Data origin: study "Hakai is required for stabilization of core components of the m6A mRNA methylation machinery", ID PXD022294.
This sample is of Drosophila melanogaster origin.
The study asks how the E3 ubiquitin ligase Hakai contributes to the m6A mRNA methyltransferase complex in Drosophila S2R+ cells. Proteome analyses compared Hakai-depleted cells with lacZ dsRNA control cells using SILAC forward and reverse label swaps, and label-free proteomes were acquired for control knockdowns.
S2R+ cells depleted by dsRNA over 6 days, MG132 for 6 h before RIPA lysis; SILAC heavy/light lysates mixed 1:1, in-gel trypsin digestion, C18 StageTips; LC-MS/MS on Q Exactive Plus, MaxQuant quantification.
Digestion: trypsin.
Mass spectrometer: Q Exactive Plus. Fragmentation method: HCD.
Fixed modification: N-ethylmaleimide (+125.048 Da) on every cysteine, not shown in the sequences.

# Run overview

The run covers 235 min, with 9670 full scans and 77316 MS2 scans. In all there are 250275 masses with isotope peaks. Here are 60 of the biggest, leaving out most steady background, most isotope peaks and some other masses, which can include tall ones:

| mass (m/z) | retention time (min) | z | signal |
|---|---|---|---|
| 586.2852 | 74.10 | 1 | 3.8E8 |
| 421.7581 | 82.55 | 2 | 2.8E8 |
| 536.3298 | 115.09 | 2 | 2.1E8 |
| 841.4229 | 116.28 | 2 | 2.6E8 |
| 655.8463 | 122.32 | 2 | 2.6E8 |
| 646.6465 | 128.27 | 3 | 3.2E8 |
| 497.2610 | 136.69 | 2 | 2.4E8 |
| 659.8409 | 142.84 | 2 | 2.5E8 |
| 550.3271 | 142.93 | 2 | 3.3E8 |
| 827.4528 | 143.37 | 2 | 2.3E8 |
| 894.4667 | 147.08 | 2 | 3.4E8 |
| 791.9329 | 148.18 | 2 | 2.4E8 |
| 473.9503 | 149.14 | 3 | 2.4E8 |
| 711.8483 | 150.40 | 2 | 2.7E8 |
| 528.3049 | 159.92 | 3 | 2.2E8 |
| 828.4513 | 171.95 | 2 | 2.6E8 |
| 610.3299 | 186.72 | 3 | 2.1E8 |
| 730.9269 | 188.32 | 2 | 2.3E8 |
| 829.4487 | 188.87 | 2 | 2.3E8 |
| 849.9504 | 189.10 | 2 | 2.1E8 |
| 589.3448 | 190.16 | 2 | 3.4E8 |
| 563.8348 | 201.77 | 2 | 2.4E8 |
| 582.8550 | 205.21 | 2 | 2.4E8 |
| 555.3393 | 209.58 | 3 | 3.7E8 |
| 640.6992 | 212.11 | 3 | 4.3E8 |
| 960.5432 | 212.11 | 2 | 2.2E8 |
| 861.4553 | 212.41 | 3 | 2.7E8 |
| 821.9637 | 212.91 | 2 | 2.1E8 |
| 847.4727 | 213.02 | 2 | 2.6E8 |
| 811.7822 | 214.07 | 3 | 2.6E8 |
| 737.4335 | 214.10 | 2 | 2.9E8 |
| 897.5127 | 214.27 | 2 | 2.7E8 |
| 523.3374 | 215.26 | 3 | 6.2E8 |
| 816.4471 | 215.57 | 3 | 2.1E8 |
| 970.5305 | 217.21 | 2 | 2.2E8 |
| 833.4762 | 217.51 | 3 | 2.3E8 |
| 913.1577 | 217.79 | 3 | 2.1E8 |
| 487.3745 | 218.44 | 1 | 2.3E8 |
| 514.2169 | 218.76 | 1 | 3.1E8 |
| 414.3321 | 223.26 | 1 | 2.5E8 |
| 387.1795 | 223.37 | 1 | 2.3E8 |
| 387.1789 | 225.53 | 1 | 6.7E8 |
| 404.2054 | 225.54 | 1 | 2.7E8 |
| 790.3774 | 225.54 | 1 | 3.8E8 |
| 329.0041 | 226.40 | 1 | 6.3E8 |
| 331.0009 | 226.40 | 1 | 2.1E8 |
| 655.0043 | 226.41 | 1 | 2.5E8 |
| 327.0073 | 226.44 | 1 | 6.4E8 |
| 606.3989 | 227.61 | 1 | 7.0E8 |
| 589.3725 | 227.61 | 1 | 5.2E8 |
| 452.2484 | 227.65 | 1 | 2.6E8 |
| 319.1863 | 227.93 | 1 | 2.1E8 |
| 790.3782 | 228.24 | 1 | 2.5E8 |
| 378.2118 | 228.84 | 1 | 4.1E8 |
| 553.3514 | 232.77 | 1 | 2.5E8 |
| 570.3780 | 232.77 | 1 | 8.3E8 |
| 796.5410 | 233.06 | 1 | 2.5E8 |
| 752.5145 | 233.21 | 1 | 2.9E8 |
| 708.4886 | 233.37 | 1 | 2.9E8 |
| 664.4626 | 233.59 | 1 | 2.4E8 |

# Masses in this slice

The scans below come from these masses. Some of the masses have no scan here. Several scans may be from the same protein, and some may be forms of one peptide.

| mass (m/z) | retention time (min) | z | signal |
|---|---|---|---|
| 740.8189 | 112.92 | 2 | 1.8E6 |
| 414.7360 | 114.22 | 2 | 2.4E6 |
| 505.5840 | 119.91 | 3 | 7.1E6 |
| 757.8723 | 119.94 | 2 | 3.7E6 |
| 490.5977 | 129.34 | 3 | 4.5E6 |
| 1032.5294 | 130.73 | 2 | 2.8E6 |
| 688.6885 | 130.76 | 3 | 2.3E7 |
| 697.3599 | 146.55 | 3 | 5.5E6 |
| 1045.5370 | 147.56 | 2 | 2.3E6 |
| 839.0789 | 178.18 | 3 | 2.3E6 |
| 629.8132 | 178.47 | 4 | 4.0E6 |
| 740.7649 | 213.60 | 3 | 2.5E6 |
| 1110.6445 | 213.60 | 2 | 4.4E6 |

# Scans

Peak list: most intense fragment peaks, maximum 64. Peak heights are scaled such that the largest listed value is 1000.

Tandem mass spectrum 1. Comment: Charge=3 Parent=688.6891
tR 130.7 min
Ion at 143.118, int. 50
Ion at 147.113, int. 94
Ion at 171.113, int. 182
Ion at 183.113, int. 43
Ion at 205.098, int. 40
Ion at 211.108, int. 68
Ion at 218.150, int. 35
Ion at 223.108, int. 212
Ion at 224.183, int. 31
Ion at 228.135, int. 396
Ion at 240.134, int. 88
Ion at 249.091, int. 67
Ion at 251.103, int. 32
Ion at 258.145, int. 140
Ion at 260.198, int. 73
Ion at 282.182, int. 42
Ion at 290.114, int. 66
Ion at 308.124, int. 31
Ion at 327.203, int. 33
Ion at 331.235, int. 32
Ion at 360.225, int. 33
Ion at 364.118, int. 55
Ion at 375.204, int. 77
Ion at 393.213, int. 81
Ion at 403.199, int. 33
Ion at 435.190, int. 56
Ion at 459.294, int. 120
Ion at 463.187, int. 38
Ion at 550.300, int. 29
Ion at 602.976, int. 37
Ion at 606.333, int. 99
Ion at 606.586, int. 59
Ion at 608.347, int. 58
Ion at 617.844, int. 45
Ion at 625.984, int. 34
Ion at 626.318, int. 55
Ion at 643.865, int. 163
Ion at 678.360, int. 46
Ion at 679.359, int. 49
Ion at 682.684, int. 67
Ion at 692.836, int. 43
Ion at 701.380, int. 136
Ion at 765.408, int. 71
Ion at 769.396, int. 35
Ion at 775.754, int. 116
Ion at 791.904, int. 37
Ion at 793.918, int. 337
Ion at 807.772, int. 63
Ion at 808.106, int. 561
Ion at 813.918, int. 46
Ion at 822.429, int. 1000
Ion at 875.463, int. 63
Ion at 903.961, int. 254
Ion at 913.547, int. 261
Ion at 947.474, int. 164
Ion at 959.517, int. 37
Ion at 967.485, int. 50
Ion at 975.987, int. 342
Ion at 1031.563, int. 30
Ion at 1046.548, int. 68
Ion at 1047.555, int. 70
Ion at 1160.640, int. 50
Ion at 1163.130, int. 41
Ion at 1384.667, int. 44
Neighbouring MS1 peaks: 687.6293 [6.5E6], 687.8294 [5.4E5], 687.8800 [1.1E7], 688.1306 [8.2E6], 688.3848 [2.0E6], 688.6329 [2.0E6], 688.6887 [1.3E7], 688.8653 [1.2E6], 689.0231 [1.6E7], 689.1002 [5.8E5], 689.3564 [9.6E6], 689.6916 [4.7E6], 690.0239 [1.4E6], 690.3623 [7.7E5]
Proposed peptides:
* LGSYGGQDAAIRPFGDGAALK (prob. 99%)
From: SD10334p (unc-45, Q960B1)
Annotated peaks: 147.113: y1; 260.198: y2; 331.235: y3; 459.294: y5; 875.463: y9; 1031.563: y10; 608.347: y12++; 643.865: y13++; 701.380: y14++; 765.408: y15++; 793.918: y16++; 822.429: y17++; 903.961: y18++; 602.976: y18+++; 947.474: y19++; 975.987: y20++; 171.113: b2; 258.145: b3; 813.918: y17-NH3++; 240.134: b3-H2O; 403.199: b4-H2O; 143.118: a2; 682.684: prec-H2O+++; 205.098: internal-FG; 223.108: internal-SY-CO; 251.103: internal-SY; 290.114: internal-GSY-H2O; 308.124: internal-GSY
Probable co-eluting peptide: INVPPQQVQKDEIVISGEKDAVAAAK [z=4] - 218.150: y2; 228.135: b2; 327.203: b3; 360.225: y4; 959.517: y10; 1046.548: y11

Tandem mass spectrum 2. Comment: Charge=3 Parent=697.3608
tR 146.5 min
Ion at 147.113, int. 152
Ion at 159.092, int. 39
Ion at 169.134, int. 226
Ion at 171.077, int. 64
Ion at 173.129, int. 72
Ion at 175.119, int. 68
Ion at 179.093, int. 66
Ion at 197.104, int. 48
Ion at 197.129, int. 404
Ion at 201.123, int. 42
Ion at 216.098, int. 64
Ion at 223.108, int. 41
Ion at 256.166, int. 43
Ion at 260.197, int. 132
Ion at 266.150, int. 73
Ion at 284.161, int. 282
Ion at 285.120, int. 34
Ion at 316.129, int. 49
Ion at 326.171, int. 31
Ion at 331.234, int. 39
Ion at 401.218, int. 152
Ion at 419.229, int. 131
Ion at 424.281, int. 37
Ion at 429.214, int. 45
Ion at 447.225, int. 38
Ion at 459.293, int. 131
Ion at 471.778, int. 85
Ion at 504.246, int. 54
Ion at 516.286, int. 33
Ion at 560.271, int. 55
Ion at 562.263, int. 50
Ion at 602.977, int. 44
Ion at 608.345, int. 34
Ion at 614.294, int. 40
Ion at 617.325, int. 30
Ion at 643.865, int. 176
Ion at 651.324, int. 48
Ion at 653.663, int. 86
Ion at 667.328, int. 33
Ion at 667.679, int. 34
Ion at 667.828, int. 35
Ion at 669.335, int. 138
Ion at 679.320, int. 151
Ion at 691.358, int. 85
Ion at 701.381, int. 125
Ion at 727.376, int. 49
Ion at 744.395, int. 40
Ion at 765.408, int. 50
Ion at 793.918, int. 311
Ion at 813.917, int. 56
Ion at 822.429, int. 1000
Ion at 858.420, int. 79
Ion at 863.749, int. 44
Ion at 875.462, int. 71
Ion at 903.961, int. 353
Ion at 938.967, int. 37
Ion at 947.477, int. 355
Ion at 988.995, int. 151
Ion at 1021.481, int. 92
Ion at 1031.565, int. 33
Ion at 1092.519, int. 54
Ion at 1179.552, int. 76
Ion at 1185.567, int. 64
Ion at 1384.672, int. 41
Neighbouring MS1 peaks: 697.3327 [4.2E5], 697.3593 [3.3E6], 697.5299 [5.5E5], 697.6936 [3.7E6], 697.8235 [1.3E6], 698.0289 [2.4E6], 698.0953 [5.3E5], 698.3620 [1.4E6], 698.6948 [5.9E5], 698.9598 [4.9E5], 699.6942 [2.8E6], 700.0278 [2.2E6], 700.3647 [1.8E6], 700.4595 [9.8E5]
Proposed peptides:
* [Delta:H(2)C(2)]-LGSYGGQDAAIRPFGDGAALK (prob. 45%)
From: SD10334p (unc-45, Q960B1), if the peptide is right
Annotated peaks: 147.113: y1; 260.197: y2; 331.234: y3; 459.293: y5; 875.462: y9; 1031.565: y10; 516.286: y10++; 608.345: y12++; 643.865: y13++; 701.381: y14++; 765.408: y15++; 793.918: y16++; 822.429: y17++; 903.961: y18++; 602.977: y18+++; 947.477: y19++; 197.129: b2; 284.161: b3; 447.225: b4; 504.246: b5; 813.917: y17-NH3++; 938.967: y19-NH3++; 266.150: b3-H2O; 429.214: b4-H2O; 169.134: a2; 256.166: a3; 419.229: a4; 691.358: prec-H2O+++

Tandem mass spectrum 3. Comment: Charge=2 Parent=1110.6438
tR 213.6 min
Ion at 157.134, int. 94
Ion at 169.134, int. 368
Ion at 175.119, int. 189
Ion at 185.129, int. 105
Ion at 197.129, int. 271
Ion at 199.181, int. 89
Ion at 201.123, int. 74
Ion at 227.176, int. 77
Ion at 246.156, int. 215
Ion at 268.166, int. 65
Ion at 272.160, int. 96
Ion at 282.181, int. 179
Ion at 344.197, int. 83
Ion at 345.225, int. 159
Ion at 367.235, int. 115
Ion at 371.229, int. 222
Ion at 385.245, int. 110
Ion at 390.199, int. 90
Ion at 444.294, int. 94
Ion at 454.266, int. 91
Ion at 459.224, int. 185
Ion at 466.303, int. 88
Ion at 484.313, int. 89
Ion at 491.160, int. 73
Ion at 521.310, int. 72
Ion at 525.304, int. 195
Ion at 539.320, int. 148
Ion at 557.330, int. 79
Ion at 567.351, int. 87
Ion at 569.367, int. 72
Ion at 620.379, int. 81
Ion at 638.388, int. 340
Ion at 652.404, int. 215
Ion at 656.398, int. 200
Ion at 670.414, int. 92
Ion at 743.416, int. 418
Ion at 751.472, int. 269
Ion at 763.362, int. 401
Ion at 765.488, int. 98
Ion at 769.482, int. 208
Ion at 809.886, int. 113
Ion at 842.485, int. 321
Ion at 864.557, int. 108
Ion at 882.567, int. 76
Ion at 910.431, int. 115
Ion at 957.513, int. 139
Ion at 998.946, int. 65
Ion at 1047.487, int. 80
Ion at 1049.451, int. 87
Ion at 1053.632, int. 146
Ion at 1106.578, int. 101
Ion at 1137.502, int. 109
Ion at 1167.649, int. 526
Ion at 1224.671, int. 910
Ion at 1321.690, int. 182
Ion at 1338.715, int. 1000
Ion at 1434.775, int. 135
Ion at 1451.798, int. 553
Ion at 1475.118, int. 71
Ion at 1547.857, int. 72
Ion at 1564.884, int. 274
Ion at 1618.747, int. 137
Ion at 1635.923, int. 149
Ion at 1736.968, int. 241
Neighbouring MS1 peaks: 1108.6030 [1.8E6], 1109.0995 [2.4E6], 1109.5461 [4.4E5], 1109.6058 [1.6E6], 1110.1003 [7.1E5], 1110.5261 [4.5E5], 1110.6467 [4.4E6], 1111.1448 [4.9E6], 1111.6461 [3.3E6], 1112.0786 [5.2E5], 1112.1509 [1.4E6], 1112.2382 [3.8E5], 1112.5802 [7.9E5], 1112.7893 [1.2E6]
Proposed peptides:
* VTVAITALLNGPLDVGNQVVAR (prob. 99%)
From: SD10334p (unc-45, Q960B1)
Annotated peaks: 175.119: y1; 246.156: y2; 345.225: y3; 444.294: y4; 743.416: y7; 842.485: y8; 957.513: y9; 1167.649: y11; 1224.671: y12; 1338.715: y13; 1451.798: y14; 1564.884: y15; 1635.923: y16; 1736.968: y17; 201.123: b2; 371.229: b4; 484.313: b5; 656.398: b7; 769.482: b8; 882.567: b9; 1053.632: b11; 1321.690: y13-NH3; 1434.775: y14-NH3; 1547.857: y15-NH3; 282.181: b3-H2O; 466.303: b5-H2O; 567.351: b6-H2O; 638.388: b7-H2O; 751.472: b8-H2O; 864.557: b9-H2O; 157.134: internal-AI-CO; 185.129: internal-AI; 199.181: internal-LL-CO; 227.176: internal-LL; 268.166: internal-GPL; 272.160: internal-TVA; 385.245: internal-TVAI

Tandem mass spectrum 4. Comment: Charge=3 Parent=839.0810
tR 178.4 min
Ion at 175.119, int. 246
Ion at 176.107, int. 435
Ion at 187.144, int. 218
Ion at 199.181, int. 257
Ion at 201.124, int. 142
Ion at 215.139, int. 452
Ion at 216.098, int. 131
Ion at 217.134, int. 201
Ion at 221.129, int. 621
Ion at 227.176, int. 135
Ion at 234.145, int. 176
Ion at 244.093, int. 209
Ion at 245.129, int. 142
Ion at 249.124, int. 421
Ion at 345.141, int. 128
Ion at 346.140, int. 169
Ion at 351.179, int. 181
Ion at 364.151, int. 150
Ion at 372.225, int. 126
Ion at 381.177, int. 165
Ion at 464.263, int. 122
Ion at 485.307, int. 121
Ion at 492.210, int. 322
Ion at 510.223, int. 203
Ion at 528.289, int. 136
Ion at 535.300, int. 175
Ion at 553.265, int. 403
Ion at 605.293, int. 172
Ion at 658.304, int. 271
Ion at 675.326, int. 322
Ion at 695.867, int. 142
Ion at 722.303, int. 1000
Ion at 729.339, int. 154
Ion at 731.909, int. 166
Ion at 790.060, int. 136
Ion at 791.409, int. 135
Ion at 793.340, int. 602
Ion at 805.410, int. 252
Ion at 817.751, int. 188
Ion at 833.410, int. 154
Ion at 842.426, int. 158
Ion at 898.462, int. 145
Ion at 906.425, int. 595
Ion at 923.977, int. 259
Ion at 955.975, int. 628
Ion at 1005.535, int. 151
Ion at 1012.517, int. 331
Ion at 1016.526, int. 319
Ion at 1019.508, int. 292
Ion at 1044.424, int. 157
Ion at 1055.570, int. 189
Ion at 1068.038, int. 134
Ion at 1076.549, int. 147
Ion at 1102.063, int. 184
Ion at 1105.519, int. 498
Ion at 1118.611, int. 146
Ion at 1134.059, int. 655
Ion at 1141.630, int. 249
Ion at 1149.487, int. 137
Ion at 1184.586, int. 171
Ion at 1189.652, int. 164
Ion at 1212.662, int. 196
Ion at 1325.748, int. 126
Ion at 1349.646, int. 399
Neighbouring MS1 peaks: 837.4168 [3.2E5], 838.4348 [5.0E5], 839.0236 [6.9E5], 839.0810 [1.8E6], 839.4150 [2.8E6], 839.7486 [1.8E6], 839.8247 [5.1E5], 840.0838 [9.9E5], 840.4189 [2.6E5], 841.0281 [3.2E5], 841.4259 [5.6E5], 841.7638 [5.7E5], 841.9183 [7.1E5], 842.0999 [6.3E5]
Proposed peptides:
* FTDQIDEYIKDKLLAPDM[Oxidation]ESK (prob. 99%)
From: SD10334p (unc-45, Q960B1)
Annotated peaks: 234.145: y2; 510.223: y4; 722.303: y6; 793.340: y7; 906.425: y8; 1019.508: y9; 695.867: y12++; 898.462: y15++; 955.975: y16++; 1012.517: y17++; 1076.549: y18++; 1134.059: y19++; 1184.586: y20++; 790.060: y20+++; 249.124: b2; 364.151: b3; 492.210: b4; 605.293: b5; 805.410: b13++; 658.304: y6-CH4SO; 729.339: y7-CH4SO; 842.426: y8-CH4SO; 923.977: y16-CH4SO++; 1102.063: y19-CH4SO++; 346.140: b3-H2O; 221.129: a2; 817.751: prec-CH4SO+++; 833.410: prec-NH3+++; 199.181: internal-LL-CO; 216.098: internal-DQ-CO; 227.176: internal-LL; 244.093: internal-DQ; 345.141: internal-TDQ; 372.225: internal-KDK; 485.307: internal-IKDK

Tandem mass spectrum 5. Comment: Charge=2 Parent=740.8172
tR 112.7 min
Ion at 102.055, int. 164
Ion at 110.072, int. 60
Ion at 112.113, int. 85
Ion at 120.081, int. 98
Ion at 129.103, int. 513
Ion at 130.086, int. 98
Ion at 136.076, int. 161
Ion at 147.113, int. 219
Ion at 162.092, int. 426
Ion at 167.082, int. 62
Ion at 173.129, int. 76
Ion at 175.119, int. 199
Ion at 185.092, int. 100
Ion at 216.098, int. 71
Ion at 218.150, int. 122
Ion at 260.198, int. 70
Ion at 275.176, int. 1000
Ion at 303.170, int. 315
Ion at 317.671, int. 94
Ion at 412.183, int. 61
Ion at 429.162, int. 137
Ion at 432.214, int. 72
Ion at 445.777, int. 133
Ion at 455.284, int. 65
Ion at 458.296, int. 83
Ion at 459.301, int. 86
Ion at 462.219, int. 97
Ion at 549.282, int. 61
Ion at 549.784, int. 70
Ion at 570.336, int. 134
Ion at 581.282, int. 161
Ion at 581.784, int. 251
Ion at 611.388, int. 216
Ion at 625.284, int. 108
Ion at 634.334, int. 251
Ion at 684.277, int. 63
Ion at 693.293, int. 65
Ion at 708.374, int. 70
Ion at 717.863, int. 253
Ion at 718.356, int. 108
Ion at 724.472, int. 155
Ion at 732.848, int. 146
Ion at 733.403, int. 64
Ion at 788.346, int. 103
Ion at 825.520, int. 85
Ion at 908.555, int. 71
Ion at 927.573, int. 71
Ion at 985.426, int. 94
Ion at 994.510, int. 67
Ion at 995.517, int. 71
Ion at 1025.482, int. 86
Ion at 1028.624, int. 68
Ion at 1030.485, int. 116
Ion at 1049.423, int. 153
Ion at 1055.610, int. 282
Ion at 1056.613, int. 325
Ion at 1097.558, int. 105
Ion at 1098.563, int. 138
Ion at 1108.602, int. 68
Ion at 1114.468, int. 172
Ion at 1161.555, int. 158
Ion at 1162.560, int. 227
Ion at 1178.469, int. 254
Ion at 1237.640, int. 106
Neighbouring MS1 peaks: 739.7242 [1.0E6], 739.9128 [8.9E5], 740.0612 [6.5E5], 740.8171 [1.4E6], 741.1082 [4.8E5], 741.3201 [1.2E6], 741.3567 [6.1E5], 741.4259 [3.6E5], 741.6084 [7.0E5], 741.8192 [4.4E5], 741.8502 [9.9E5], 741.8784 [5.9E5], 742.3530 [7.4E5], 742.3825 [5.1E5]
Proposed peptides:
* [Delta:H(2)C(2)]-IYENM[Oxidation]YYDEAK (prob. 80%)
From: SD10334p (unc-45, Q960B1), if the peptide is right
Annotated peaks: 147.113: y1; 218.150: y2; 462.219: y4; 625.284: y5; 788.346: y6; 1049.423: y8; 1178.469: y9; 303.170: b2; 432.214: b3; 693.293: b5; 129.103: y1-H2O; 130.086: y1-NH3; 985.426: y8-CH4SO; 1114.468: y9-CH4SO; 112.113: a1; 275.176: a2; 102.055: Imm-E; 136.076: Imm-Y

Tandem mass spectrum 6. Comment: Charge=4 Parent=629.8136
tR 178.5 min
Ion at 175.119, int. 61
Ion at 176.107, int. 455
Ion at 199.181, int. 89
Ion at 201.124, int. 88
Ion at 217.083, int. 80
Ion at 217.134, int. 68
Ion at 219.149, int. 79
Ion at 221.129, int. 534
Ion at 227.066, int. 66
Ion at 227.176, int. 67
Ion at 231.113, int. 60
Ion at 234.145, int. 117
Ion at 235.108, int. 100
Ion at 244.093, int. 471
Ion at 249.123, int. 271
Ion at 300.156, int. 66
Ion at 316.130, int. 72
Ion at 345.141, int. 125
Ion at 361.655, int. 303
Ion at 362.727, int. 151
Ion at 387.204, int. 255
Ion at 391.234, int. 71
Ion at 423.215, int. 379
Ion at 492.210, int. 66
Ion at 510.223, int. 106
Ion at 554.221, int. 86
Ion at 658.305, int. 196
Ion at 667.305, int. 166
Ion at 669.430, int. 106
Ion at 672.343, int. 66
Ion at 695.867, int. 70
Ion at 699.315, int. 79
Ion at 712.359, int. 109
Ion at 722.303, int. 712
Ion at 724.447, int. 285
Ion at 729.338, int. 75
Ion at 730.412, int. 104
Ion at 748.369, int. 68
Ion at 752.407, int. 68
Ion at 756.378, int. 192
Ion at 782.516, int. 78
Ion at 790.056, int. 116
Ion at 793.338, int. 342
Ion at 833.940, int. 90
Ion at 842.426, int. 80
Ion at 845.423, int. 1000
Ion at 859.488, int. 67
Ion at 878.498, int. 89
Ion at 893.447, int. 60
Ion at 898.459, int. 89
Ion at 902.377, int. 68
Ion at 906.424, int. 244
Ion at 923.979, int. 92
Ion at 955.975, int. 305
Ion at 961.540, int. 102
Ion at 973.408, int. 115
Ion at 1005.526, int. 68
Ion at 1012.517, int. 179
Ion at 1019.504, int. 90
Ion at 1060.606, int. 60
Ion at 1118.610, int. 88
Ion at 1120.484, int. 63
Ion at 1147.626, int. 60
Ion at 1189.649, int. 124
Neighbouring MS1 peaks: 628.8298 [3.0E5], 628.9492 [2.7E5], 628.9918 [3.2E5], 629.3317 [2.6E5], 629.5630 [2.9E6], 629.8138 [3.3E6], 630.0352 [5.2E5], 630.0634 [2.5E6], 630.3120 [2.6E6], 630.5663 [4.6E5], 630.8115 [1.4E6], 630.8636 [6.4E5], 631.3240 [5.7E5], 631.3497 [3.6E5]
Proposed peptides:
* FTDQIDEYIKDKLLAPDM[Oxidation]ESK at M+1 (prob. 99%)
From: SD10334p (unc-45, Q960B1)
Annotated peaks: 234.145: y2; 510.223: y4; 722.303: y6; 361.655: y6++; 793.338: y7; 906.424: y8; 1019.504: y9; 695.867: y12++; 752.407: y13++; 833.940: y14++; 898.459: y15++; 955.975: y16++; 1012.517: y17++; 756.378: y19+++; 790.056: y20+++; 249.123: b2; 492.210: b4; 658.305: y6-CH4SO; 729.338: y7-CH4SO; 842.426: y8-CH4SO; 923.979: y16-CH4SO++; 231.113: b2-H2O; 221.129: a2; 345.141: internal-TDQ

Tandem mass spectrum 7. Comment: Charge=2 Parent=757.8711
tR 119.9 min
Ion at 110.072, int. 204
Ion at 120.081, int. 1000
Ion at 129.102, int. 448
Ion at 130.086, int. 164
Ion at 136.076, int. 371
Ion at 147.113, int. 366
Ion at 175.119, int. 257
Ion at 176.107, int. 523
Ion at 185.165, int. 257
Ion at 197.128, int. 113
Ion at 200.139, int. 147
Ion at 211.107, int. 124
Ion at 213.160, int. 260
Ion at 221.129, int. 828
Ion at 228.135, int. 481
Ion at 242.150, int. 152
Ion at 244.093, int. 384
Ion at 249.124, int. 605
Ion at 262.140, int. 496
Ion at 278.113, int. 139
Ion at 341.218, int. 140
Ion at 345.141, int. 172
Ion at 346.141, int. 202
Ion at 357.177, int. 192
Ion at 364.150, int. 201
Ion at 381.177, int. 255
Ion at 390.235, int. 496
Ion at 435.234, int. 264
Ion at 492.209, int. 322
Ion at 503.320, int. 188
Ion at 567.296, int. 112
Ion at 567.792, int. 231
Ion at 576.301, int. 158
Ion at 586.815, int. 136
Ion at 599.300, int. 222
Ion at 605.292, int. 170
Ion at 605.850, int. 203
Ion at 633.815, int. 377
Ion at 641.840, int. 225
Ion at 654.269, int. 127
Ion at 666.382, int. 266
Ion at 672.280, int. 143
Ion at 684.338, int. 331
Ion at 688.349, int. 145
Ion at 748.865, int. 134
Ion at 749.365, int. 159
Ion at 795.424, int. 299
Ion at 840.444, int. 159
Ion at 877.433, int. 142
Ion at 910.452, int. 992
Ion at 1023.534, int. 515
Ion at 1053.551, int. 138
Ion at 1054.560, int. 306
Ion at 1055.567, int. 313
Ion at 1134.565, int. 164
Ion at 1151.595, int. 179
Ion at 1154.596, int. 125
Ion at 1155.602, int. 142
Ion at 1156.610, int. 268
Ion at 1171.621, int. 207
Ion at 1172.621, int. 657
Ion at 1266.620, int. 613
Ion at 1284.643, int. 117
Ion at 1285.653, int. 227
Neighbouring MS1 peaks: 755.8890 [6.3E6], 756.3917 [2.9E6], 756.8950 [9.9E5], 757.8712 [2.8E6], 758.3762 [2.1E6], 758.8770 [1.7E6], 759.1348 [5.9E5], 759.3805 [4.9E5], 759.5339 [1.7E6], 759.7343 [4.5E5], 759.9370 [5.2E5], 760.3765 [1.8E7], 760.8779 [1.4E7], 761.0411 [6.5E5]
Compared with scan 4, this peptide measures about 1000.49 Da lighter. Shared peaks include scan 4's b2, b3, b4 and b5. Moved by the same mass, divided by the ion's charge: scan 4's y18++ to 576.301 (y9++ here), y19++ to 633.815 (y10++ here), y20++ to 684.338 (y11++ here).
Proposed peptides:
* FTDQIDEYIKDK (prob. 99%)
From: SD10334p (unc-45, Q960B1)
Annotated peaks: 147.113: y1; 262.140: y2; 390.235: y3; 503.320: y4; 666.382: y5; 795.424: y6; 910.452: y7; 1023.534: y8; 1151.595: y9; 576.301: y9++; 1266.620: y10; 633.815: y10++; 684.338: y11++; 249.124: b2; 364.150: b3; 492.209: b4; 605.292: b5; 129.102: y1-H2O; 130.086: y1-NH3; 1134.565: y9-NH3; 567.296: y9-H2O++; 567.792: y9-NH3++; 346.141: b3-H2O; 221.129: a2; 748.865: prec-H2O++; 749.365: prec-NH3++; 242.150: internal-QI; 244.093: internal-DQ; 345.141: internal-TDQ; 357.177: internal-DQI; 120.081: Imm-F; 136.076: Imm-Y

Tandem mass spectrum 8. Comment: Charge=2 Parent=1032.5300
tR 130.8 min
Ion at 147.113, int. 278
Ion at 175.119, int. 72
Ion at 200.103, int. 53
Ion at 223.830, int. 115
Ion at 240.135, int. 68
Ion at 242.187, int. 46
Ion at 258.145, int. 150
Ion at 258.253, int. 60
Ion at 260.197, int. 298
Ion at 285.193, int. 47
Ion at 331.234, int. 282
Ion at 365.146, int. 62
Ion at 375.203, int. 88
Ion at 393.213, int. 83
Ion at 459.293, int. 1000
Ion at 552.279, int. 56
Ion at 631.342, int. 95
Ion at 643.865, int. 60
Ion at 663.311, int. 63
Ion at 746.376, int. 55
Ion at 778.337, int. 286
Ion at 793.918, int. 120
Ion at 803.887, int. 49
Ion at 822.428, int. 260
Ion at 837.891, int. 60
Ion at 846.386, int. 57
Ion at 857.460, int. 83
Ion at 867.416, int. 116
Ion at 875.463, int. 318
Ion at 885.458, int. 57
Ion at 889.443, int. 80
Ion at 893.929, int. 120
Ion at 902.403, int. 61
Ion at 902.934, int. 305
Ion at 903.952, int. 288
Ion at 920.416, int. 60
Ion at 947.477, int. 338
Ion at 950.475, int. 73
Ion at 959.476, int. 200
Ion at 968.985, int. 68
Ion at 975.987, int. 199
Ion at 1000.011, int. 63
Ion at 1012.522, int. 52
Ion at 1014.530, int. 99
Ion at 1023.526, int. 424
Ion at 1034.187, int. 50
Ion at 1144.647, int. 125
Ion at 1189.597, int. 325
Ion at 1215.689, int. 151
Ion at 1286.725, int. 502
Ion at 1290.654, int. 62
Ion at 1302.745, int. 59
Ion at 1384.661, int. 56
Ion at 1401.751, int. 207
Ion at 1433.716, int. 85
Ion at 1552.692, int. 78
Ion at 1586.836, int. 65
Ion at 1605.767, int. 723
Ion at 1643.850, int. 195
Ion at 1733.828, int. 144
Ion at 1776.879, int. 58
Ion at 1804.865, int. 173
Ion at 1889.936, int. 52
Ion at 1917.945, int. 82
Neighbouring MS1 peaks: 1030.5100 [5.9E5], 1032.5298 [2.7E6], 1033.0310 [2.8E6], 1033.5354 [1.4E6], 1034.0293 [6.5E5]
The same neutral mass as scan 1, in a different charge state and at about the same time. Shared peaks include that scan's y3, y5, y9, y13++, y16++, y17++, y19++ and y20++.
Proposed peptides:
* LGSYGGQDAAIRPFGDGAALK (prob. 99%)
From: SD10334p (unc-45, Q960B1)
Annotated peaks: 147.113: y1; 260.197: y2; 331.234: y3; 459.293: y5; 631.342: y7; 875.463: y9; 1144.647: y11; 1215.689: y12; 1286.725: y13; 643.865: y13++; 1401.751: y14; 1586.836: y16; 793.918: y16++; 1643.850: y17; 822.428: y17++; 947.477: y19++; 975.987: y20++; 258.145: b3; 663.311: b7; 778.337: b8; 920.416: b10; 1189.597: b12; 1433.716: b14; 1605.767: b16; 1733.828: b18; 867.416: b18++; 1804.865: b19; 902.934: b19++; 1917.945: b20; 959.476: b20++; 242.187: y2-H2O; 857.460: y9-H2O; 1014.530: y10-NH3; 240.135: b3-H2O; 902.403: b10-H2O; 893.929: b19-H2O++; 950.475: b20-H2O++; 1776.879: a19; 1023.526: prec-H2O++; 200.103: internal-GAA; 365.146: internal-GSYG

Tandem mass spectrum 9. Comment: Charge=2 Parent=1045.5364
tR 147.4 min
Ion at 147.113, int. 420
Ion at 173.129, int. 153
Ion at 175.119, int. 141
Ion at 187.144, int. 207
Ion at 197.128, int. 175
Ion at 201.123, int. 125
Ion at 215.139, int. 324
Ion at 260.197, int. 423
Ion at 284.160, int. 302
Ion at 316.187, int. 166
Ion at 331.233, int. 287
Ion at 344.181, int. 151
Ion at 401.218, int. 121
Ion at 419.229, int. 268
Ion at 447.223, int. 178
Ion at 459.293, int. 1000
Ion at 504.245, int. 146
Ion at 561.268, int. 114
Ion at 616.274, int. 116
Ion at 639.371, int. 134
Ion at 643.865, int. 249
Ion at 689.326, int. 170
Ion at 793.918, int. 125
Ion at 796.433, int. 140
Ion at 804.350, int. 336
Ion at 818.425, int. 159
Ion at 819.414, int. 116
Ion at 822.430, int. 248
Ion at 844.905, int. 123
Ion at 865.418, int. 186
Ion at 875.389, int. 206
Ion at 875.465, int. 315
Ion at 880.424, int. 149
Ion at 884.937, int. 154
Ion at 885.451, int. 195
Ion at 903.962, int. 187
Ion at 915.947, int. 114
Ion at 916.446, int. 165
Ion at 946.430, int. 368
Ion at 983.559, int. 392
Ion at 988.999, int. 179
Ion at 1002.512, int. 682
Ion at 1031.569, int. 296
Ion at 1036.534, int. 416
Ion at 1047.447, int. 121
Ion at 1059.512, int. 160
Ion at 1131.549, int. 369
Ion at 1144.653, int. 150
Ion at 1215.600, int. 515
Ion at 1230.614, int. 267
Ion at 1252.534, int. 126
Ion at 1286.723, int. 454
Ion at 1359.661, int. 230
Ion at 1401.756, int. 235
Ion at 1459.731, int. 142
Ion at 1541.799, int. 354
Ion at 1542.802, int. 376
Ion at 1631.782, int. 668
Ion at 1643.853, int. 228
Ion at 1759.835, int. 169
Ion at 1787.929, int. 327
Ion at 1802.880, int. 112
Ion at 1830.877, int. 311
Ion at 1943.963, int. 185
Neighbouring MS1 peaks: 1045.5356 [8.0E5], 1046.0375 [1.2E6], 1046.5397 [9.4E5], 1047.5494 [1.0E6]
Proposed peptides:
* [Delta:H(2)C(2)]-LGSYGGQDAAIRPFGDGAALK (prob. 30%)
From: SD10334p (unc-45, Q960B1), if the peptide is right
Annotated peaks: 147.113: y1; 260.197: y2; 331.233: y3; 459.293: y5; 875.465: y9; 1031.569: y10; 1144.653: y11; 1286.723: y13; 643.865: y13++; 1401.756: y14; 793.918: y16++; 1643.853: y17; 822.430: y17++; 903.962: y18++; 197.128: b2; 284.160: b3; 447.223: b4; 504.245: b5; 561.268: b6; 689.326: b7; 804.350: b8; 875.389: b9; 946.430: b10; 1059.512: b11; 1459.731: b14; 1631.782: b16; 844.905: b17++; 1759.835: b18; 880.424: b18++; 1830.877: b19; 915.947: b19++; 1943.963: b20; 419.229: a4; 1802.880: a19; 1036.534: prec-H2O++; 916.446: b19++ M+1

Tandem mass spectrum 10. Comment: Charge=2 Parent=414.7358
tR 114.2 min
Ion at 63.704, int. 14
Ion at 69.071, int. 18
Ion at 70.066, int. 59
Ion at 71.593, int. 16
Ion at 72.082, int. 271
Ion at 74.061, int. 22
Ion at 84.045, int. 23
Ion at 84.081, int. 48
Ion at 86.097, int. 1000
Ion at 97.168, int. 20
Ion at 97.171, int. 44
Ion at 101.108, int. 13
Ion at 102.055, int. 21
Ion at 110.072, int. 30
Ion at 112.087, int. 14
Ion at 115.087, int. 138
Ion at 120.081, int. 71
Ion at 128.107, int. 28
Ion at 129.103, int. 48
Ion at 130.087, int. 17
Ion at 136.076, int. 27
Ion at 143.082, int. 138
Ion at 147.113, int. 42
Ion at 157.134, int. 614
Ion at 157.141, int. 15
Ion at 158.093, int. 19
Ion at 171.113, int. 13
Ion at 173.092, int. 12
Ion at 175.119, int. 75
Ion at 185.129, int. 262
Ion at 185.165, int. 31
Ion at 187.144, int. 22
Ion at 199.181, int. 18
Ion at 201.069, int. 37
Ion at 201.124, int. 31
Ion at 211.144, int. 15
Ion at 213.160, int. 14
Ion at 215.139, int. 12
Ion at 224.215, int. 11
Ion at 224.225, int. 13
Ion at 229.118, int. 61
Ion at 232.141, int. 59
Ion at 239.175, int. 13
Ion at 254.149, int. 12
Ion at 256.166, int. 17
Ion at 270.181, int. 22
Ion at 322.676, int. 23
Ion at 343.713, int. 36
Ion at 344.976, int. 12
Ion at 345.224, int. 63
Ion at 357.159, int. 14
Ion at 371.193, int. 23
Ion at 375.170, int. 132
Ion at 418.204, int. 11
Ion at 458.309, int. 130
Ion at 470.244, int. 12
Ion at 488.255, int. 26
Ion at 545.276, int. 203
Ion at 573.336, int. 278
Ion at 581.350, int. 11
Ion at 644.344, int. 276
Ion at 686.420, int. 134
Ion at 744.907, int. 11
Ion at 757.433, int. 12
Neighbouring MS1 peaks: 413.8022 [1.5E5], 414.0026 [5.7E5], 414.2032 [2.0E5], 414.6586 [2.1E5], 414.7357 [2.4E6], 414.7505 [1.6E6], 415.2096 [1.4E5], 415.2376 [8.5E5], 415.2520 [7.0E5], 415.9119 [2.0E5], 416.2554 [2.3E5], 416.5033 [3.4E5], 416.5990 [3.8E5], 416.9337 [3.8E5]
Proposed peptides:
* ALVGLCK (prob. 99%)
From: SD10334p (unc-45, Q960B1)
Annotated peaks: 147.113: y1; 375.170: y2; 488.255: y3; 545.276: y4; 644.344: y5; 322.676: y5++; 757.433: y6; 185.129: b2; 129.103: y1-H2O; 130.087: y1-NH3; 357.159: y2-H2O; 470.244: y3-H2O; 157.134: a2; 171.113: internal-GL; 185.165: internal-LV-CO; 213.160: internal-LV; 270.181: internal-LVG; 72.082: Imm-V; 84.081: Imm-K-NH3; 86.097: Imm-L/I; 101.108: Imm-K
Probable co-eluting peptide: AAIDLLGR [z=2] - 143.082: b2; 175.119: y1; 232.141: y2; 256.166: b3; 345.224: y3; 371.193: b4; 458.309: y4; 573.336: y5; 686.420: y6

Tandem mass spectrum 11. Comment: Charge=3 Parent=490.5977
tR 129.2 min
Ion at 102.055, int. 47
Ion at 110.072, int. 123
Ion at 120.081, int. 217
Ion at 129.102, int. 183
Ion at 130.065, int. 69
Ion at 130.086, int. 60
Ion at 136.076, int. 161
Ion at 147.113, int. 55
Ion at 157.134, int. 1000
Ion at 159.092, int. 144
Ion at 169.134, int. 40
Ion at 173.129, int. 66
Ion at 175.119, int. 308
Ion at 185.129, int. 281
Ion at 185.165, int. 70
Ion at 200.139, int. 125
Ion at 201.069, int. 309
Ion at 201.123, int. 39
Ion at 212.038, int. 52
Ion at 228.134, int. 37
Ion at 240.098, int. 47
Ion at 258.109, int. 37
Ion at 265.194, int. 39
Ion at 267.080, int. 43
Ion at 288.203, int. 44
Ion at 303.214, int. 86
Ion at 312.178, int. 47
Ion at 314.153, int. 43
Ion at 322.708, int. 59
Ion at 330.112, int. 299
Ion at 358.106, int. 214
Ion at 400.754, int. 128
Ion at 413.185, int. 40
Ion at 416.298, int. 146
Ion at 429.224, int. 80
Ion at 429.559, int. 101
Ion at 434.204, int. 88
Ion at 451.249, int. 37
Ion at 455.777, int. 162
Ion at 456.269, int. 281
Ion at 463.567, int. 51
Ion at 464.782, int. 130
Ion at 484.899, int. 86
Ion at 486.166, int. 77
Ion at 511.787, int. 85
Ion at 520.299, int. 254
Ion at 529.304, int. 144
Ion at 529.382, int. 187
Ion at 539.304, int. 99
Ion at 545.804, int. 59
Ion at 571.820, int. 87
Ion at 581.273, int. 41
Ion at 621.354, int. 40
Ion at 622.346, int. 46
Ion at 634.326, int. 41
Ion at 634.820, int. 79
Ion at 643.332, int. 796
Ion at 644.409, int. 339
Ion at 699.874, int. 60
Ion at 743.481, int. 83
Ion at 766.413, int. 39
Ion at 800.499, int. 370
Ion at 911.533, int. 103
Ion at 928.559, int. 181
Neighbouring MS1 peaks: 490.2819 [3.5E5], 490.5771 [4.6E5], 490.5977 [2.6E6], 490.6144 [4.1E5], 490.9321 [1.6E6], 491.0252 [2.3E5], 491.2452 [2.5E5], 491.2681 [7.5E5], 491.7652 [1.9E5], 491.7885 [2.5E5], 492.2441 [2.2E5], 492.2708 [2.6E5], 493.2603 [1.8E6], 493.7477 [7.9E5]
Proposed peptides:
* ALCEQGVDILKR (prob. 99%)
From: SD10334p (unc-45, Q960B1)
Annotated peaks: 175.119: y1; 303.214: y2; 416.298: y3; 529.382: y4; 265.194: y4++; 644.409: y5; 322.708: y5++; 743.481: y6; 800.499: y7; 400.754: y7++; 928.559: y8; 464.782: y8++; 529.304: y9++; 643.332: y10++; 429.224: y10+++; 699.874: y11++; 185.129: b2; 413.185: b3; 200.139: y3-NH3++; 911.533: y8-NH3; 455.777: y8-H2O++; 456.269: y8-NH3++; 520.299: y9-H2O++; 634.326: y10-H2O++; 634.820: y10-NH3++; 157.134: a2; 240.098: internal-EQ-H2O; 258.109: internal-EQ; 330.112: internal-CE-CO; 358.106: internal-CE; 486.166: internal-CEQ; 102.055: Imm-E; 429.559: y10+++ M+1

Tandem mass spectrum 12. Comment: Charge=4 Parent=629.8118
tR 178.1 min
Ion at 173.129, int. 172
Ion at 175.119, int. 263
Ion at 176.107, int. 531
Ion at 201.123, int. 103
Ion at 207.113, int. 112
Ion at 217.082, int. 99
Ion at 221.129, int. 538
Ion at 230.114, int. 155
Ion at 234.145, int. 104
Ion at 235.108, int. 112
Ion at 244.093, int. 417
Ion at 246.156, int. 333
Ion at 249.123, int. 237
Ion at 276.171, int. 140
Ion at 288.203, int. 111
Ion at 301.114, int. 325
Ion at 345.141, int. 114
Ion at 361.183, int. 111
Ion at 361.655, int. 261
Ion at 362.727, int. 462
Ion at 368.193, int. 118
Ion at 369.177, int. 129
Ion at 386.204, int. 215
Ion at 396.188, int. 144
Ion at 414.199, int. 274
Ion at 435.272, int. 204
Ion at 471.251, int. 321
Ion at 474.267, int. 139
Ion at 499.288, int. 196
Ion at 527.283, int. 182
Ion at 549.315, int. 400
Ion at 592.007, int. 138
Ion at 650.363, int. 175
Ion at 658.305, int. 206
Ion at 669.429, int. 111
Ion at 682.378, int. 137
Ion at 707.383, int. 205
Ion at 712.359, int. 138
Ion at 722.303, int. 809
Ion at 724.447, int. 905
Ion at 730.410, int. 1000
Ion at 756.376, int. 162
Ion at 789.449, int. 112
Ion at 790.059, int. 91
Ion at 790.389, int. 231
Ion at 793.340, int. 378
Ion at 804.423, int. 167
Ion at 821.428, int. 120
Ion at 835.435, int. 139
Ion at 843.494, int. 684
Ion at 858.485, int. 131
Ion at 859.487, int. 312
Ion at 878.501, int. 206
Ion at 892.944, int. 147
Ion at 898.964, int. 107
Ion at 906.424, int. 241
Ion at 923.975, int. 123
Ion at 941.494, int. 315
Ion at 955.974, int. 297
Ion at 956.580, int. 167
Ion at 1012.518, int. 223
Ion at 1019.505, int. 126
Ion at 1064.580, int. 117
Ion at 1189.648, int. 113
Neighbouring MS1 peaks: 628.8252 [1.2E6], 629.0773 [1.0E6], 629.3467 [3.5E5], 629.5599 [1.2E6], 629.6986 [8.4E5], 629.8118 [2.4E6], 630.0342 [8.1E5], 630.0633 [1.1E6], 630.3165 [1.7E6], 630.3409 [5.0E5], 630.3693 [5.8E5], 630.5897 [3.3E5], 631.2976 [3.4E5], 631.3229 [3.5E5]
Proposed peptides:
* FTDQIDEYIKDKLLAPDM[Oxidation]ESK at M+1 (prob. 98%)
From: SD10334p (unc-45, Q960B1)
Annotated peaks: 234.145: y2; 722.303: y6; 361.655: y6++; 793.340: y7; 906.424: y8; 1019.505: y9; 955.974: y16++; 1012.518: y17++; 756.376: y19+++; 790.059: y20+++; 249.123: b2; 658.305: y6-CH4SO; 923.975: y16-CH4SO++; 221.129: a2; 345.141: internal-TDQ; 790.389: y20+++ M+1

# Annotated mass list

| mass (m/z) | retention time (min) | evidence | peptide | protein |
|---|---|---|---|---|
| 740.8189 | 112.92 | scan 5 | [Delta:H(2)C(2)]-IYENM[Oxidation]YYDEAK (uncertain) | unc-45, if the peptide is right |
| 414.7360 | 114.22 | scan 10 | ALVGLCK | unc-45 |
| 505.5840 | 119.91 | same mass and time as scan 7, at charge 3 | FTDQIDEYIKDK | unc-45 |
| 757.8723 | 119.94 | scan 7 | FTDQIDEYIKDK | unc-45 |
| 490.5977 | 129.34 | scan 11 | ALCEQGVDILKR | unc-45 |
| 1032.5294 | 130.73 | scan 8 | LGSYGGQDAAIRPFGDGAALK | unc-45 |
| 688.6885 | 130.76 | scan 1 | LGSYGGQDAAIRPFGDGAALK | unc-45 |
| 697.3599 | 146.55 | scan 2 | [Delta:H(2)C(2)]-LGSYGGQDAAIRPFGDGAALK (only a guess) | unc-45, if the peptide is right |
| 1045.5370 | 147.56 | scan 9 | [Delta:H(2)C(2)]-LGSYGGQDAAIRPFGDGAALK (only a guess) | unc-45, if the peptide is right |
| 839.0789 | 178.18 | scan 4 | FTDQIDEYIKDKLLAPDM[Oxidation]ESK | unc-45 |
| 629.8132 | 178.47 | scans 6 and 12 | FTDQIDEYIKDKLLAPDM[Oxidation]ESK at M+1 | unc-45 |
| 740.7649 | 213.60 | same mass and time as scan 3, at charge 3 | VTVAITALLNGPLDVGNQVVAR | unc-45 |
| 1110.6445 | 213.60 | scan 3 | VTVAITALLNGPLDVGNQVVAR | unc-45 |

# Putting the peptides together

- Scans 1, 3, 4, 6, 7, 8, 10, 11 and 12: 6 peptides of SD10334p (unc-45, Q960B1). These scans cover residues 381-401, 404-425, 463-474 and 487-514 of its 947 residues. Scans 2, 5 and 9 may belong here too.